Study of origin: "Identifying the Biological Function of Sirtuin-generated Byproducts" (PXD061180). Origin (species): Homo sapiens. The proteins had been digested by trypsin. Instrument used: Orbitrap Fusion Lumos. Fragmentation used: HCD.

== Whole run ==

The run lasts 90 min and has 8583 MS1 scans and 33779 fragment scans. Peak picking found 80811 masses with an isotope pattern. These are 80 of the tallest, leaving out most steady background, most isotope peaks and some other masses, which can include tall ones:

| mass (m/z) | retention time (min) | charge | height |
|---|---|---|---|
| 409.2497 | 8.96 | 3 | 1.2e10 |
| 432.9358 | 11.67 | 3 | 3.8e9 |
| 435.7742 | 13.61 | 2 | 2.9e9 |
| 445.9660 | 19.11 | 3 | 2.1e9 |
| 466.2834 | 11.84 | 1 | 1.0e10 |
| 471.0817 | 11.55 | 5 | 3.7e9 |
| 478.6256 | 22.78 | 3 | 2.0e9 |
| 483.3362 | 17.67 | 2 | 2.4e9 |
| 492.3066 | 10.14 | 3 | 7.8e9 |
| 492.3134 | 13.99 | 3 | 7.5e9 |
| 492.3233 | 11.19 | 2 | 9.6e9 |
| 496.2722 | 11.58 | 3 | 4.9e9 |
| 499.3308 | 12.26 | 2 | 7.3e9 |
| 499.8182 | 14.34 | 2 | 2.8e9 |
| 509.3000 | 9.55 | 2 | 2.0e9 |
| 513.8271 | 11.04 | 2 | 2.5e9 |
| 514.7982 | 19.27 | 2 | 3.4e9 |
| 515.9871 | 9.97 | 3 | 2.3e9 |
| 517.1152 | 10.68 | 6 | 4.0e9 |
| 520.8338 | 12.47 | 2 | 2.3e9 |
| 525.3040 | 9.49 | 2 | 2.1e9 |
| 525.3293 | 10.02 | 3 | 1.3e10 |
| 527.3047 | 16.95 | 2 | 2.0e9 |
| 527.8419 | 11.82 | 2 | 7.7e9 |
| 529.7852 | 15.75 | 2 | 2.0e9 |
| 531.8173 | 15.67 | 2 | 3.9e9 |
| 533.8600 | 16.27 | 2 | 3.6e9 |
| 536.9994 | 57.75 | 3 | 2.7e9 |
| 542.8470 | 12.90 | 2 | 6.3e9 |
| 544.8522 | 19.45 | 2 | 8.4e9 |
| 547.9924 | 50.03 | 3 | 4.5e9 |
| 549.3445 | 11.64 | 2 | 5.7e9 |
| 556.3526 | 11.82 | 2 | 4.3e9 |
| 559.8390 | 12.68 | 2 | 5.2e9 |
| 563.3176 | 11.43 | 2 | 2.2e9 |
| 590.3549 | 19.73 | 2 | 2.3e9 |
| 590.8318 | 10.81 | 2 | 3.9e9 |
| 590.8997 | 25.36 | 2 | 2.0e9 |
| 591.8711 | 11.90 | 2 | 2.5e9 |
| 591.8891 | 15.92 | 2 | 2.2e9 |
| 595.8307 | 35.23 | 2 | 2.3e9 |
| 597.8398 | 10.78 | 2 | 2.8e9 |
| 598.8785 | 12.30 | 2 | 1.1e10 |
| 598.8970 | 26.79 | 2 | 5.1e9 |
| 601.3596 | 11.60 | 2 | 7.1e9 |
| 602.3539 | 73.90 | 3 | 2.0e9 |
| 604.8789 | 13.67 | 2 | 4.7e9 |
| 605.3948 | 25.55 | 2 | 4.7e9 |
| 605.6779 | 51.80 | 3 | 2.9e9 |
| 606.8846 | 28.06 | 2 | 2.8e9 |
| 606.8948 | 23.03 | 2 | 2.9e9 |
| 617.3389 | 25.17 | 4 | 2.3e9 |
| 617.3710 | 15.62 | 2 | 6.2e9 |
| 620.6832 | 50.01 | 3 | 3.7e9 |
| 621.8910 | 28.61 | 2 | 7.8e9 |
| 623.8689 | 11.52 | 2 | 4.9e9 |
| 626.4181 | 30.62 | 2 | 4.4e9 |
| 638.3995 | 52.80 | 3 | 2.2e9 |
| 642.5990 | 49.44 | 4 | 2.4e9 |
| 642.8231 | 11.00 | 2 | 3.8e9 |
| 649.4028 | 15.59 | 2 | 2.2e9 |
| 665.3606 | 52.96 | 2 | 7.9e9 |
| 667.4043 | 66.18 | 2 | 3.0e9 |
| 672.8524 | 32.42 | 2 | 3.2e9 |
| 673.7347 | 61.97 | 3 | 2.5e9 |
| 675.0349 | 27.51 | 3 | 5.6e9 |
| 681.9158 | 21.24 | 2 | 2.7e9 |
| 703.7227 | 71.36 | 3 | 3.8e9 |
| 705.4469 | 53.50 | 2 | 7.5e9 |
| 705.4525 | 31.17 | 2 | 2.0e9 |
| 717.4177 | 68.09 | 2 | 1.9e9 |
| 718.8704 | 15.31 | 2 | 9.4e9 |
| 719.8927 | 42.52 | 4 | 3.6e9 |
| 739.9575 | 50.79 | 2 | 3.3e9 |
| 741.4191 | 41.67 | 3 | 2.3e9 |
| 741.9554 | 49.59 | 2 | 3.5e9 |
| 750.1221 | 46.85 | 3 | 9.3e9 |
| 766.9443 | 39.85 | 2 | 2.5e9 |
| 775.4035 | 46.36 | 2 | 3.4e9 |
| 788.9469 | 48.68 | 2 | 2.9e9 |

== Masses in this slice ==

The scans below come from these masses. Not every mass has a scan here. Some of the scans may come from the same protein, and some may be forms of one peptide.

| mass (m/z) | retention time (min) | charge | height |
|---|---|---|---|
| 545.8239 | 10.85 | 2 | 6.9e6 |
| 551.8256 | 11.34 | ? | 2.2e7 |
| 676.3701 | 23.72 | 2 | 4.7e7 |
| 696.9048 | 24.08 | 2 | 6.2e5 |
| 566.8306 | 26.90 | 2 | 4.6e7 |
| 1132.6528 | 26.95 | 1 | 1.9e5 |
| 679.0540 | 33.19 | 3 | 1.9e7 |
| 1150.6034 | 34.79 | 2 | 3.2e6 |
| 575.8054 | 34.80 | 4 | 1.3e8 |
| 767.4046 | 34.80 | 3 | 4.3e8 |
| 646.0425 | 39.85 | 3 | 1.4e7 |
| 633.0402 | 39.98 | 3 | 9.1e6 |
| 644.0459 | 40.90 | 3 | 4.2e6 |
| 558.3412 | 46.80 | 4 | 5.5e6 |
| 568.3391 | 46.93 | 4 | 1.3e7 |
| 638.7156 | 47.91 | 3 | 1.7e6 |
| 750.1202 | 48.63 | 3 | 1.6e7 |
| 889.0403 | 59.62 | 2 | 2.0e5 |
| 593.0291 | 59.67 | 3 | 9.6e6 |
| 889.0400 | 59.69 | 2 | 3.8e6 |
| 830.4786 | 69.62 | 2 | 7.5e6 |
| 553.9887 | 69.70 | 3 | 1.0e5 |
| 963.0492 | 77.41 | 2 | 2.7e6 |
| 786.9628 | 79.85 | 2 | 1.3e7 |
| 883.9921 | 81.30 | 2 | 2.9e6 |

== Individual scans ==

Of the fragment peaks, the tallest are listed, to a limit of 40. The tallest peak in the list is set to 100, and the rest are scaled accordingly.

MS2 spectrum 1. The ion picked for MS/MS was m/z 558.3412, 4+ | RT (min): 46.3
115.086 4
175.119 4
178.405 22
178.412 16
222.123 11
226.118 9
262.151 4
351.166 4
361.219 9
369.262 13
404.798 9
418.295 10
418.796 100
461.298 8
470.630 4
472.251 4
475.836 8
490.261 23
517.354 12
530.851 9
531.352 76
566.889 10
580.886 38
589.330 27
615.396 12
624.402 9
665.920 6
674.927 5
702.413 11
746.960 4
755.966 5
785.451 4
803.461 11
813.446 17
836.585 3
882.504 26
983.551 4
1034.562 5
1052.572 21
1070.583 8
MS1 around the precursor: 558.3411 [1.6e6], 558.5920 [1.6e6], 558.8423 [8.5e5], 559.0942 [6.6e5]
Likeliest peptide: (tmtpro)-K(tmtpro)VPQVSTPT(-h2o)LVEVSR [low] / (tmtpro)-K(tmtpro)VPQVST(-h2o)PTLVEVSR [very low]
Same sequence; the site is what is uncertain.
Source protein: Albumin (ALB, P02769, Bos taurus), a common contaminant, if the peptide is right
Fragment matches, taking the likeliest candidate: 175.119 -> y1 | 226.118 -> int. PQ | 262.151 -> y2 | 361.219 -> y3 | 369.262 -> b1++ | 418.796 -> b2++ | 472.251 -> y4-H2O | 490.261 -> y4 | 531.352 -> b4++ | 580.886 -> b5++ | 589.330 -> y5 | 615.396 -> b6-H2O++ | 624.402 -> b6++ | 665.920 -> b7-H2O++ | 674.927 -> b7++ | 702.413 -> y6 | 755.966 -> b9-H2O++ | 785.451 -> y7 | 836.585 -> b2 | 882.504 -> y8 | 983.551 -> y9 | 1052.572 -> y10-H2O | 1070.583 -> y10

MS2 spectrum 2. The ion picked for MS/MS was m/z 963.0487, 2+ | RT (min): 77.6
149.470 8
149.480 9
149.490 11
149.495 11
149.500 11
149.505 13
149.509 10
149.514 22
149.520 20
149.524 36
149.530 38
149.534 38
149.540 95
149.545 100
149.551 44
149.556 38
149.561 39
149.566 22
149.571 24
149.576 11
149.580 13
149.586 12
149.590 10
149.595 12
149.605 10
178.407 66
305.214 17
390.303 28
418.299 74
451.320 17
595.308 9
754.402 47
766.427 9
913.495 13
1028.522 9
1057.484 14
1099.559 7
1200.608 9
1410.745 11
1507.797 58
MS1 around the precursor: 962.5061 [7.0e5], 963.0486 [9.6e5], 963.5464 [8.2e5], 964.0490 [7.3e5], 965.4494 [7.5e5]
Likeliest peptide: (tmtpro)-LPPLTADFAEDK(tmtpro) [very high]
Source protein: Albumin (ALB, P02769, Bos taurus), a common contaminant
Fragment matches: 305.214 -> cleaved tag | 390.303 -> a1 | 418.299 -> b1 | 451.320 -> y1 | 595.308 -> int. PPLTAD | 754.402 -> y11++ | 766.427 -> y4 | 913.495 -> y5 | 1028.522 -> y6 | 1099.559 -> y7 | 1200.608 -> y8 | 1410.745 -> y10 | 1507.797 -> y11

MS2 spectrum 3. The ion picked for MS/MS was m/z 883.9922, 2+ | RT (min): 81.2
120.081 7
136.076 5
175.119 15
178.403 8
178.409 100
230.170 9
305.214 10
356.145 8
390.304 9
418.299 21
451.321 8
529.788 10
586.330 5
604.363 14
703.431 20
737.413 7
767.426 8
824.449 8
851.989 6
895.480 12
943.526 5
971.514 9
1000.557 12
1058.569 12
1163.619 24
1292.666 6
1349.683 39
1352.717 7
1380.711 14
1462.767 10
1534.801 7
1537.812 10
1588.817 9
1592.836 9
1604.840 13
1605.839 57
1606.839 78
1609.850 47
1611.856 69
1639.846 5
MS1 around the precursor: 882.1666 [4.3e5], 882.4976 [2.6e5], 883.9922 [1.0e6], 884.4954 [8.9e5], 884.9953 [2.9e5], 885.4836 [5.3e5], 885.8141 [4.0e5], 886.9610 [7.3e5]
Likeliest peptide: (tmtpro)-LGEYGFQN(-nh3)ALIVR [low] / (tmtpro)-LGEYGFQ(-nh3)NALIVR [very low]
Same sequence; the site is what is uncertain.
Source protein: Albumin (ALB, P02769, Bos taurus), a common contaminant, if the peptide is right
Fragment matches, taking the likeliest candidate: 120.081 -> immonium F | 136.076 -> immonium Y | 175.119 -> y1 | 305.214 -> cleaved tag | 390.304 -> a1 | 418.299 -> b1 | 604.363 -> b3 | 767.426 -> b4 | 824.449 -> b5 | 943.526 -> a6 | 971.514 -> b6 | 1000.557 -> y9 | 1163.619 -> y10 | 1292.666 -> y11 | 1349.683 -> y12 | 1352.717 -> a10 | 1380.711 -> b10

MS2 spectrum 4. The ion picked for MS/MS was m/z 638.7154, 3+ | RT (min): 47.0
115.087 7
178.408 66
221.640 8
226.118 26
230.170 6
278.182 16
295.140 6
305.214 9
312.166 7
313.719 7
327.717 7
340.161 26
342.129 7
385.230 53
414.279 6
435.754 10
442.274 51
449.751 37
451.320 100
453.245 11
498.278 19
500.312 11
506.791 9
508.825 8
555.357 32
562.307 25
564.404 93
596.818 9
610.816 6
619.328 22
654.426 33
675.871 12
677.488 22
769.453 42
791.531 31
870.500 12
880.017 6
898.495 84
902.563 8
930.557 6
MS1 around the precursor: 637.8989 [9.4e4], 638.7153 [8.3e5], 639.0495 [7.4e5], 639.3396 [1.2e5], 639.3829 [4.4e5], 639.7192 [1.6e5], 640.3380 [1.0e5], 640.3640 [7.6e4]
Likeliest peptide: (tmtpro)-HLVDEPQNLIK(tmtpro) [very high]
Source protein: Albumin (ALB, P02769, Bos taurus), a common contaminant
Fragment matches: 221.640 -> b1++ | 226.118 -> int. PQ | 278.182 -> b2++ | 305.214 -> cleaved tag | 327.717 -> b3++ | 340.161 -> int. PQN | 342.129 -> int. DEP | 385.230 -> b4++ | 414.279 -> a1 | 442.274 -> b1 | 449.751 -> b5++ | 451.320 -> y1 | 453.245 -> int. PQNL | 498.278 -> b6++ | 500.312 -> y6-NH3++ | 508.825 -> y6++ | 555.357 -> b2 | 562.307 -> b7++ | 564.404 -> y2 | 610.816 -> b8-NH3++ | 619.328 -> b8++ | 654.426 -> b3 | 675.871 -> b9++ | 677.488 -> y3 | 769.453 -> b4 | 791.531 -> y4 | 870.500 -> a5 | 898.495 -> b5 | 902.563 -> y5-NH3

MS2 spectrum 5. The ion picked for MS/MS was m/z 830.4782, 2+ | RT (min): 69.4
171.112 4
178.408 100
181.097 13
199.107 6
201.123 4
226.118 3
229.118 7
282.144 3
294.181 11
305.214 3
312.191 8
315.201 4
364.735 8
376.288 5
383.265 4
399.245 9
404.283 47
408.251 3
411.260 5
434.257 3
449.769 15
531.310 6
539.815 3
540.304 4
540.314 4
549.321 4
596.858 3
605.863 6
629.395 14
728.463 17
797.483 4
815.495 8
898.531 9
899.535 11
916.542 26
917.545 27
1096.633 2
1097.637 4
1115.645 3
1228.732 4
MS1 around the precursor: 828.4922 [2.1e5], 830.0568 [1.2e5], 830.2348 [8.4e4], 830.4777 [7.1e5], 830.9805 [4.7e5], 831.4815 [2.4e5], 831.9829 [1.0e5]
Likeliest peptide: (tmtpro)-VPQVSTPTLVEVS [high]
Source protein: Albumin (ALB, P02769, Bos taurus), a common contaminant
Fragment matches: 294.181 -> int. PTL-H2O | 305.214 -> cleaved tag | 312.191 -> int. PTL | 376.288 -> a1 | 404.283 -> b1 | 411.260 -> int. PTLV | 540.304 -> int. PTLVE | 629.395 -> b3 | 728.463 -> b4 | 797.483 -> b5-H2O | 815.495 -> b5 | 898.531 -> b6-H2O | 916.542 -> b6 | 917.545 -> b6 isotope | 1096.633 -> b8-H2O

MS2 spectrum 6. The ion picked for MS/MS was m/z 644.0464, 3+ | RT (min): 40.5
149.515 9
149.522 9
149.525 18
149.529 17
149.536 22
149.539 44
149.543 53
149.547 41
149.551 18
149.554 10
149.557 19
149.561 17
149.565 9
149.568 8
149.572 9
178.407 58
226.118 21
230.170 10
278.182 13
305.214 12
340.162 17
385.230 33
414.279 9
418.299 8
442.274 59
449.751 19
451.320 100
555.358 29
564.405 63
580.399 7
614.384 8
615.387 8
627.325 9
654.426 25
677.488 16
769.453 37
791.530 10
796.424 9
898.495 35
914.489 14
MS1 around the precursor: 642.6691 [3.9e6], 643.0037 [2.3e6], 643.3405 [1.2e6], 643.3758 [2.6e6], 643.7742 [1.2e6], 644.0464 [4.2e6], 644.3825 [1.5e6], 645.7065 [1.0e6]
Relative to scan 4, the neutral mass is about 15.99 Da heavier. Shared peaks include scan 4's b4, b4++, b5, b5++, y1, y2, y3 and y4. Moved by the same mass, divided by the ion's charge: scan 4's b8++ to 627.325.
Likeliest peptide: (tmtpro)-HLVDEP(ox)QNLIK(tmtpro) [moderate]
Source protein: Albumin (ALB, P02769, Bos taurus), a common contaminant, if the peptide is right
Fragment matches: 278.182 -> b2++ | 305.214 -> cleaved tag | 385.230 -> b4++ | 414.279 -> a1 | 442.274 -> b1 | 449.751 -> b5++ | 451.320 -> y1 | 555.358 -> b2 | 564.405 -> y2 | 627.325 -> b8++ | 654.426 -> b3 | 677.488 -> y3 | 769.453 -> b4 | 791.530 -> y4 | 898.495 -> b5

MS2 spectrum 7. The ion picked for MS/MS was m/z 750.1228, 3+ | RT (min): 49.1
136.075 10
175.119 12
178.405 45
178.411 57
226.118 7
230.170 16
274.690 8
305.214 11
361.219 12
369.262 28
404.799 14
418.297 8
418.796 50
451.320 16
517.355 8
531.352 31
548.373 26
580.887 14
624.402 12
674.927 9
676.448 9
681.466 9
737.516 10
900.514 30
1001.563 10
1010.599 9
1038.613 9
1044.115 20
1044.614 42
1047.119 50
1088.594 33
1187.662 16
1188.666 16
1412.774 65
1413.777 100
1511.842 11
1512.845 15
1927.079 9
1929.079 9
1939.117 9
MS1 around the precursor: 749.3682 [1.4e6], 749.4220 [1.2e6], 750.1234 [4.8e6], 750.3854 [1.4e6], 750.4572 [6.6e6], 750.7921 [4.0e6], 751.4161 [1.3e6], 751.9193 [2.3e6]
Likeliest peptide: (tmtpro)-K(tmtpro)VPQVSTPTLVEVSR [very high]
Source protein: Albumin (ALB, P02769, Bos taurus), a common contaminant
Fragment matches: 175.119 -> y1 | 305.214 -> cleaved tag | 361.219 -> y3 | 369.262 -> b1++ | 418.796 -> b2++ | 531.352 -> b4++ | 580.887 -> b5++ | 624.402 -> b6++ | 674.927 -> b7++ | 737.516 -> b1 | 900.514 -> y8 | 1001.563 -> y9 | 1088.594 -> y10 | 1187.662 -> y11 | 1188.666 -> y11 isotope | 1412.774 -> y13 | 1413.777 -> y13 isotope | 1511.842 -> y14 | 1512.845 -> y14 isotope

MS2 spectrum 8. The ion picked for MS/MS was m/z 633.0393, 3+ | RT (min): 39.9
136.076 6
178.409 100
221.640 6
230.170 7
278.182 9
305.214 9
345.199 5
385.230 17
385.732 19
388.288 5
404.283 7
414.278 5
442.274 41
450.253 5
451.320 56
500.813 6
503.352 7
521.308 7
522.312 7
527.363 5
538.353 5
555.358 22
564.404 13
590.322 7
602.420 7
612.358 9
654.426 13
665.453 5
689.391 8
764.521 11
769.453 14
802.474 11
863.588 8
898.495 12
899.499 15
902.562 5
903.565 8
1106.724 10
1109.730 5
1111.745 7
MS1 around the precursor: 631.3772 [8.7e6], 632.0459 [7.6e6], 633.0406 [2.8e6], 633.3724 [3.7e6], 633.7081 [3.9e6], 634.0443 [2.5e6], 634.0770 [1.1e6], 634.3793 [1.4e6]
Likeliest peptide: (tmtpro)-HLVDEPQN(-nh3)LIK(tmtpro) [low] / (tmtpro)-HLVDEPQ(-nh3)NLIK(tmtpro) [very low]
Same sequence; the site is what is uncertain.
Source protein: Albumin (ALB, P02769, Bos taurus), a common contaminant, if the peptide is right
Fragment matches, taking the likeliest candidate: 221.640 -> b1++ | 278.182 -> b2++ | 305.214 -> cleaved tag | 385.230 -> b4++ | 414.278 -> a1 | 442.274 -> b1 | 451.320 -> y1 | 527.363 -> a2 | 555.358 -> b2 | 564.404 -> y2 | 654.426 -> b3 | 769.453 -> b4 | 898.495 -> b5 | 902.562 -> y5

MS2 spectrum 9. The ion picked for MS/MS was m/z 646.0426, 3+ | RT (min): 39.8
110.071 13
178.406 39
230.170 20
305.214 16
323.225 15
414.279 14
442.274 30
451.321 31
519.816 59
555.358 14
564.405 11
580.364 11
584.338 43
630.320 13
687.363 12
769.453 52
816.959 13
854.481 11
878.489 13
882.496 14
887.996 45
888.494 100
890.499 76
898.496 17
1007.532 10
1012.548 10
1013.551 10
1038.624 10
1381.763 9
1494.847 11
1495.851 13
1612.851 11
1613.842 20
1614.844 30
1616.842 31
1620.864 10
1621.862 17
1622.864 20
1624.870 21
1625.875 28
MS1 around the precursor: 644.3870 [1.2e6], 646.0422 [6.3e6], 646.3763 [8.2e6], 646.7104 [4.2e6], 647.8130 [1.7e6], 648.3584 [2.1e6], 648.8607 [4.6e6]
Likeliest peptide: unassigned

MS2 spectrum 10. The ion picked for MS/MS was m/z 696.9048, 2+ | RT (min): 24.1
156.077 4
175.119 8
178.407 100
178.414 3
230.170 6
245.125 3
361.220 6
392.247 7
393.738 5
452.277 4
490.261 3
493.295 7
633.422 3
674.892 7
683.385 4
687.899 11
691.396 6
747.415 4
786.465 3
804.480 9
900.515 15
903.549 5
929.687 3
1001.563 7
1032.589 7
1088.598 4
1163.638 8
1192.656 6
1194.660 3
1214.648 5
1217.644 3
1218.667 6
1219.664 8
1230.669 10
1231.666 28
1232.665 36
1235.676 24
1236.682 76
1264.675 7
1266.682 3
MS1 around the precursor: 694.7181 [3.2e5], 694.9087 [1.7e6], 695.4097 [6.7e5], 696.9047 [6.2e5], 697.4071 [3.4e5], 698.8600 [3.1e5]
Against scan 7, this peptide measures about 855.55 Da lighter. Shared peaks include scan 7's y1, y3, y8 and y9.
Likeliest peptide: (tmtpro)-STPTLVEVSR [very high]
Source protein: Albumin (ALB, P02769, Bos taurus), a common contaminant
Fragment matches: 175.119 -> y1 | 245.125 -> y2-NH3 | 361.220 -> y3 | 392.247 -> b1 | 490.261 -> y4 | 493.295 -> b2 | 687.899 -> p-H2O++ | 691.396 -> b4 | 786.465 -> b5-H2O | 804.480 -> b5 | 900.515 -> y8 | 903.549 -> b6 | 1001.563 -> y9 | 1032.589 -> b7

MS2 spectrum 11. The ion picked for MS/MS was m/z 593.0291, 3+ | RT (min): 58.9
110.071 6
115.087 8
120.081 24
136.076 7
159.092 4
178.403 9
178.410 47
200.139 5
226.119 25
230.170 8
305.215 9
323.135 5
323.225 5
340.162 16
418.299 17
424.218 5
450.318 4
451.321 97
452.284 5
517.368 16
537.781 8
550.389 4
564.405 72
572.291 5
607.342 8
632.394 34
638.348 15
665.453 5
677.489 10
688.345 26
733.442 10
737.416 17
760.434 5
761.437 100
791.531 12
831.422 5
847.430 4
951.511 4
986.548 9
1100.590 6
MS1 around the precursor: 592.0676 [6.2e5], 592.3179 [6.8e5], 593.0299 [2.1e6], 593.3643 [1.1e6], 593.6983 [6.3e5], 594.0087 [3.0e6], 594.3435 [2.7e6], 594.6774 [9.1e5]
Compared with scan 4, this peptide measures about 137.06 Da lighter. The peaks in common include that scan's y1, y2, y3 and y4. Shifted by that mass: that scan's b2 to 418.299 (b1 here), b3 to 517.368 (b2 here), b4 to 632.394 (b3 here), b5 to 761.437 (b4 here).
Likeliest peptide: (tmtpro)-LVDEPQNLIK(tmtpro) [very high]
Source protein: Albumin (ALB, P02769, Bos taurus), a common contaminant
Fragment matches: 226.119 -> int. PQ | 305.215 -> cleaved tag | 340.162 -> int. PQN | 418.299 -> b1 | 451.321 -> y1 | 517.368 -> b2 | 564.405 -> y2 | 632.394 -> b3 | 677.489 -> y3 | 733.442 -> a4 | 761.437 -> b4 | 791.531 -> y4 | 986.548 -> b6 | 1100.590 -> b7

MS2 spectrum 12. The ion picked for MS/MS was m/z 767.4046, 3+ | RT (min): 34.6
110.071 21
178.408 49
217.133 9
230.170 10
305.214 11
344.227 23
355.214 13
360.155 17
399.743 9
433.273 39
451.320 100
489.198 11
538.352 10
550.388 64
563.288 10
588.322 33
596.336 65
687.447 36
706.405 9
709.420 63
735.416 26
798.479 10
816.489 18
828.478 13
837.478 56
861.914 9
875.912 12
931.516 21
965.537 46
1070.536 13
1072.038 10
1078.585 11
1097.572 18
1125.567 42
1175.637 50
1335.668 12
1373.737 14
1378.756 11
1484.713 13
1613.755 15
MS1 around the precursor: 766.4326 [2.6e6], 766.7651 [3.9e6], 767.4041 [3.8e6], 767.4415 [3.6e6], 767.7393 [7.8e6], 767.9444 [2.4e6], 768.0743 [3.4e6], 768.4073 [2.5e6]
Likeliest peptide: (tmtpro)-QYLQQC(cam)PFDEHVK(tmtpro) [very high]
Source protein: Albumin (ALB, P02769, Bos taurus), a common contaminant
Fragment matches: 110.071 -> immonium H | 305.214 -> cleaved tag | 344.227 -> y3++ | 360.155 -> int. PFD | 399.743 -> y4-H2O++ | 433.273 -> b1 | 451.320 -> y1 | 489.198 -> int. PFDE | 550.388 -> y2 | 588.322 -> y7++ | 596.336 -> b2 | 687.447 -> y3 | 709.420 -> b3 | 798.479 -> y4-H2O | 816.489 -> y4 | 837.478 -> b4 | 875.912 -> b11++ | 931.516 -> y5 | 965.537 -> b5 | 1078.585 -> y6 | 1097.572 -> a6 | 1125.567 -> b6 | 1175.637 -> y7 | 1335.668 -> y8 | 1484.713 -> b9 | 1613.755 -> b10

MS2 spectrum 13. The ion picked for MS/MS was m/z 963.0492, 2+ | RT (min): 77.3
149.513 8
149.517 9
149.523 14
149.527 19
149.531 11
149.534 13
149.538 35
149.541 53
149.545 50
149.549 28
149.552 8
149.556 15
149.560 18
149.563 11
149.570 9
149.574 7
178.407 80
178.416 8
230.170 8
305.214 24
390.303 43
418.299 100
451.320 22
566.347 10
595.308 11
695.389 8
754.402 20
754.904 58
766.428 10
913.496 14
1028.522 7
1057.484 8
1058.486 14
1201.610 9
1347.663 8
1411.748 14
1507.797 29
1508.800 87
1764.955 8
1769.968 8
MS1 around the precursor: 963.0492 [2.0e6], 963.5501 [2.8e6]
Same precursor as scan 2 and at about the same time. The peaks in common include scan 2's b1, y1, y4, y5, y6, y11 and y11++.
Likeliest peptide: (tmtpro)-LPPLTADFAEDK(tmtpro) [very high]
Source protein: Albumin (ALB, P02769, Bos taurus), a common contaminant
Fragment matches: 305.214 -> cleaved tag | 390.303 -> a1 | 418.299 -> b1 | 451.320 -> y1 | 566.347 -> y2 | 595.308 -> int. PPLTAD | 695.389 -> y3 | 754.402 -> y11++ | 766.428 -> y4 | 913.496 -> y5 | 1028.522 -> y6 | 1507.797 -> y11

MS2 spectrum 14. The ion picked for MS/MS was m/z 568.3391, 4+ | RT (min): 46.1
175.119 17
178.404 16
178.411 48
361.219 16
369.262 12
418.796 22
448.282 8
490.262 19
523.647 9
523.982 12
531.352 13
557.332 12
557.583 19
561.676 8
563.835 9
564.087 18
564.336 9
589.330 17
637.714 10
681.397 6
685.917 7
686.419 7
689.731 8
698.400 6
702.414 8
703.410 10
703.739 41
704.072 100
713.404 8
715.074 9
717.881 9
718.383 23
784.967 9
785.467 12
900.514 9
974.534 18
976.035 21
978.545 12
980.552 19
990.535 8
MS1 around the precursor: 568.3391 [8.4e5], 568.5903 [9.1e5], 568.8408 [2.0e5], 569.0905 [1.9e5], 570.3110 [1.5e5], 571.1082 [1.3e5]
Likeliest peptide: unknown

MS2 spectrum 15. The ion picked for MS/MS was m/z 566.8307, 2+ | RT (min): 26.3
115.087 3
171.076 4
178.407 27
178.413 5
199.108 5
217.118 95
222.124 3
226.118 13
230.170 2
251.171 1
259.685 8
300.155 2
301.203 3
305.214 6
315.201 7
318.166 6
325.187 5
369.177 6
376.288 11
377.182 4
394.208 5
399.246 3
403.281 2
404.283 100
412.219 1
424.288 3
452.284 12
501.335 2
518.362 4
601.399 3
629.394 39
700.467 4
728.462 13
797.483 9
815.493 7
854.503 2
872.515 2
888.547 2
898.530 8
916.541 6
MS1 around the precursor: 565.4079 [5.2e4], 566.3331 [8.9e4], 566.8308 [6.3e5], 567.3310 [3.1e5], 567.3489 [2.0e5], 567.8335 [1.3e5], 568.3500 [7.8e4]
Against scan 5, the neutral mass is about 527.30 Da lighter. The peaks in common include that scan's b1, b3, b4, b5 and b6.
Likeliest peptide: (tmtpro)-VPQVSTPT [very high]
Source protein: Albumin (ALB, P02769, Bos taurus), a common contaminant
Fragment matches: 199.108 -> y2-H2O | 217.118 -> y2 | 226.118 -> int. PQ | 300.155 -> y3-H2O | 305.214 -> cleaved tag | 318.166 -> y3 | 325.187 -> int. PQV | 376.288 -> a1 | 404.283 -> b1 | 412.219 -> int. PQVS | 501.335 -> b2 | 601.399 -> a3 | 629.394 -> b3 | 700.467 -> a4 | 728.462 -> b4 | 797.483 -> b5-H2O | 815.493 -> b5 | 888.547 -> a6 | 898.530 -> b6-H2O | 916.541 -> b6

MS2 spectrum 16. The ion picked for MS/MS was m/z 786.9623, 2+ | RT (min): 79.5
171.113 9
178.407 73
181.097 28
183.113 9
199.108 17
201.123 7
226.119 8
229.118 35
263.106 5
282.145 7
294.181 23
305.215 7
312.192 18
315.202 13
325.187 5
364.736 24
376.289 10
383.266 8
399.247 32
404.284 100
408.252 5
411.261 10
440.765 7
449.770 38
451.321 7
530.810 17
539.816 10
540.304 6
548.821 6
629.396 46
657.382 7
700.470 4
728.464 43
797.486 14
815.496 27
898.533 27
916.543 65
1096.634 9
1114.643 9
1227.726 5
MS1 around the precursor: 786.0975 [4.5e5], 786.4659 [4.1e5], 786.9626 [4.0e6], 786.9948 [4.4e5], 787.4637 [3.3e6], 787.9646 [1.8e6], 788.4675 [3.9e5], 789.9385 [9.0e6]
Relative to scan 5, this peptide measures about 87.03 Da lighter. The peaks in common include that scan's b1, b3, b4, b5 and b6.
Likeliest peptide: (tmtpro)-VPQVSTPTLVEV [very high]
Source protein: Albumin (ALB, P02769, Bos taurus), a common contaminant
Fragment matches: 171.113 -> int. TP-CO | 181.097 -> int. TP-H2O | 199.108 -> int. TP | 226.119 -> int. PQ | 229.118 -> y2-H2O | 294.181 -> int. PTL-H2O | 305.215 -> cleaved tag | 312.192 -> int. PTL | 325.187 -> int. PQV | 376.289 -> a1 | 404.284 -> b1 | 411.261 -> int. PTLV | 540.304 -> int. PTLVE | 629.396 -> b3 | 657.382 -> y6 | 700.470 -> a4 | 728.464 -> b4 | 797.486 -> b5-H2O | 815.496 -> b5 | 898.533 -> b6-H2O | 916.543 -> b6 | 1096.634 -> b8-H2O | 1114.643 -> b8 | 1227.726 -> b9

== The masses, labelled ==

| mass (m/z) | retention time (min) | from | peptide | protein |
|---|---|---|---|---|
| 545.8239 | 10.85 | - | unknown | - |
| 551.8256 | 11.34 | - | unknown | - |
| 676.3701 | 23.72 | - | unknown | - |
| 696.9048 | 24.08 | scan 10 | (tmtpro)-STPTLVEVSR | ALB of Bos taurus, a contaminant |
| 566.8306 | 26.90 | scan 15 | (tmtpro)-VPQVSTPT | ALB of Bos taurus, a contaminant |
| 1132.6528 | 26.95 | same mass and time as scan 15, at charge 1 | (tmtpro)-VPQVSTPT | ALB of Bos taurus, a contaminant |
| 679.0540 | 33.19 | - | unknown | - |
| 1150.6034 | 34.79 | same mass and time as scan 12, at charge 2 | (tmtpro)-QYLQQC(cam)PFDEHVK(tmtpro) | ALB of Bos taurus, a contaminant |
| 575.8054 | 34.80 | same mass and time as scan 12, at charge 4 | (tmtpro)-QYLQQC(cam)PFDEHVK(tmtpro) | ALB of Bos taurus, a contaminant |
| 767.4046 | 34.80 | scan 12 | (tmtpro)-QYLQQC(cam)PFDEHVK(tmtpro) | ALB of Bos taurus, a contaminant |
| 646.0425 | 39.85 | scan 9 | unknown | - |
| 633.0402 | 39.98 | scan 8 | (tmtpro)-HLVDEPQN(-nh3)LIK(tmtpro) (only a guess) | ALB of Bos taurus, a contaminant, if the peptide is right |
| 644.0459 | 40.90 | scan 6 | (tmtpro)-HLVDEP(ox)QNLIK(tmtpro) (uncertain) | ALB of Bos taurus, a contaminant, if the peptide is right |
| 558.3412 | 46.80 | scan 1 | (tmtpro)-K(tmtpro)VPQVSTPT(-h2o)LVEVSR (uncertain) | ALB of Bos taurus, a contaminant, if the peptide is right |
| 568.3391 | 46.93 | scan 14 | unknown | - |
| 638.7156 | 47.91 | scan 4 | (tmtpro)-HLVDEPQNLIK(tmtpro) | ALB of Bos taurus, a contaminant |
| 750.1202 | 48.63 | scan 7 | (tmtpro)-K(tmtpro)VPQVSTPTLVEVSR | ALB of Bos taurus, a contaminant |
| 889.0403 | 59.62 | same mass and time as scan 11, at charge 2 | (tmtpro)-LVDEPQNLIK(tmtpro) | ALB of Bos taurus, a contaminant |
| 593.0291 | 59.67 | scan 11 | (tmtpro)-LVDEPQNLIK(tmtpro) | ALB of Bos taurus, a contaminant |
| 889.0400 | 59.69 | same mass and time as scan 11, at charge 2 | (tmtpro)-LVDEPQNLIK(tmtpro) | ALB of Bos taurus, a contaminant |
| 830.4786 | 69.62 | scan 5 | (tmtpro)-VPQVSTPTLVEVS | ALB of Bos taurus, a contaminant |
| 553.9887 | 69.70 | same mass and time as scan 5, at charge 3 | (tmtpro)-VPQVSTPTLVEVS | ALB of Bos taurus, a contaminant |
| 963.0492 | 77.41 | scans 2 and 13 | (tmtpro)-LPPLTADFAEDK(tmtpro) | ALB of Bos taurus, a contaminant |
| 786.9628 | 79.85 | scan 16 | (tmtpro)-VPQVSTPTLVEV | ALB of Bos taurus, a contaminant |
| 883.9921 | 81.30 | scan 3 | (tmtpro)-LGEYGFQN(-nh3)ALIVR (only a guess) | ALB of Bos taurus, a contaminant, if the peptide is right |

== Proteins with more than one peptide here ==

- Scans 2, 4, 5, 7, 10, 11, 12, 13, 15 and 16: 9 peptides of Albumin (ALB, P02769, Bos taurus), a common contaminant. These scans cover residues 53-65, 325-336, 402-412 and 437-451 of its 607 residues. Scans 1, 3, 6 and 8 may belong here too.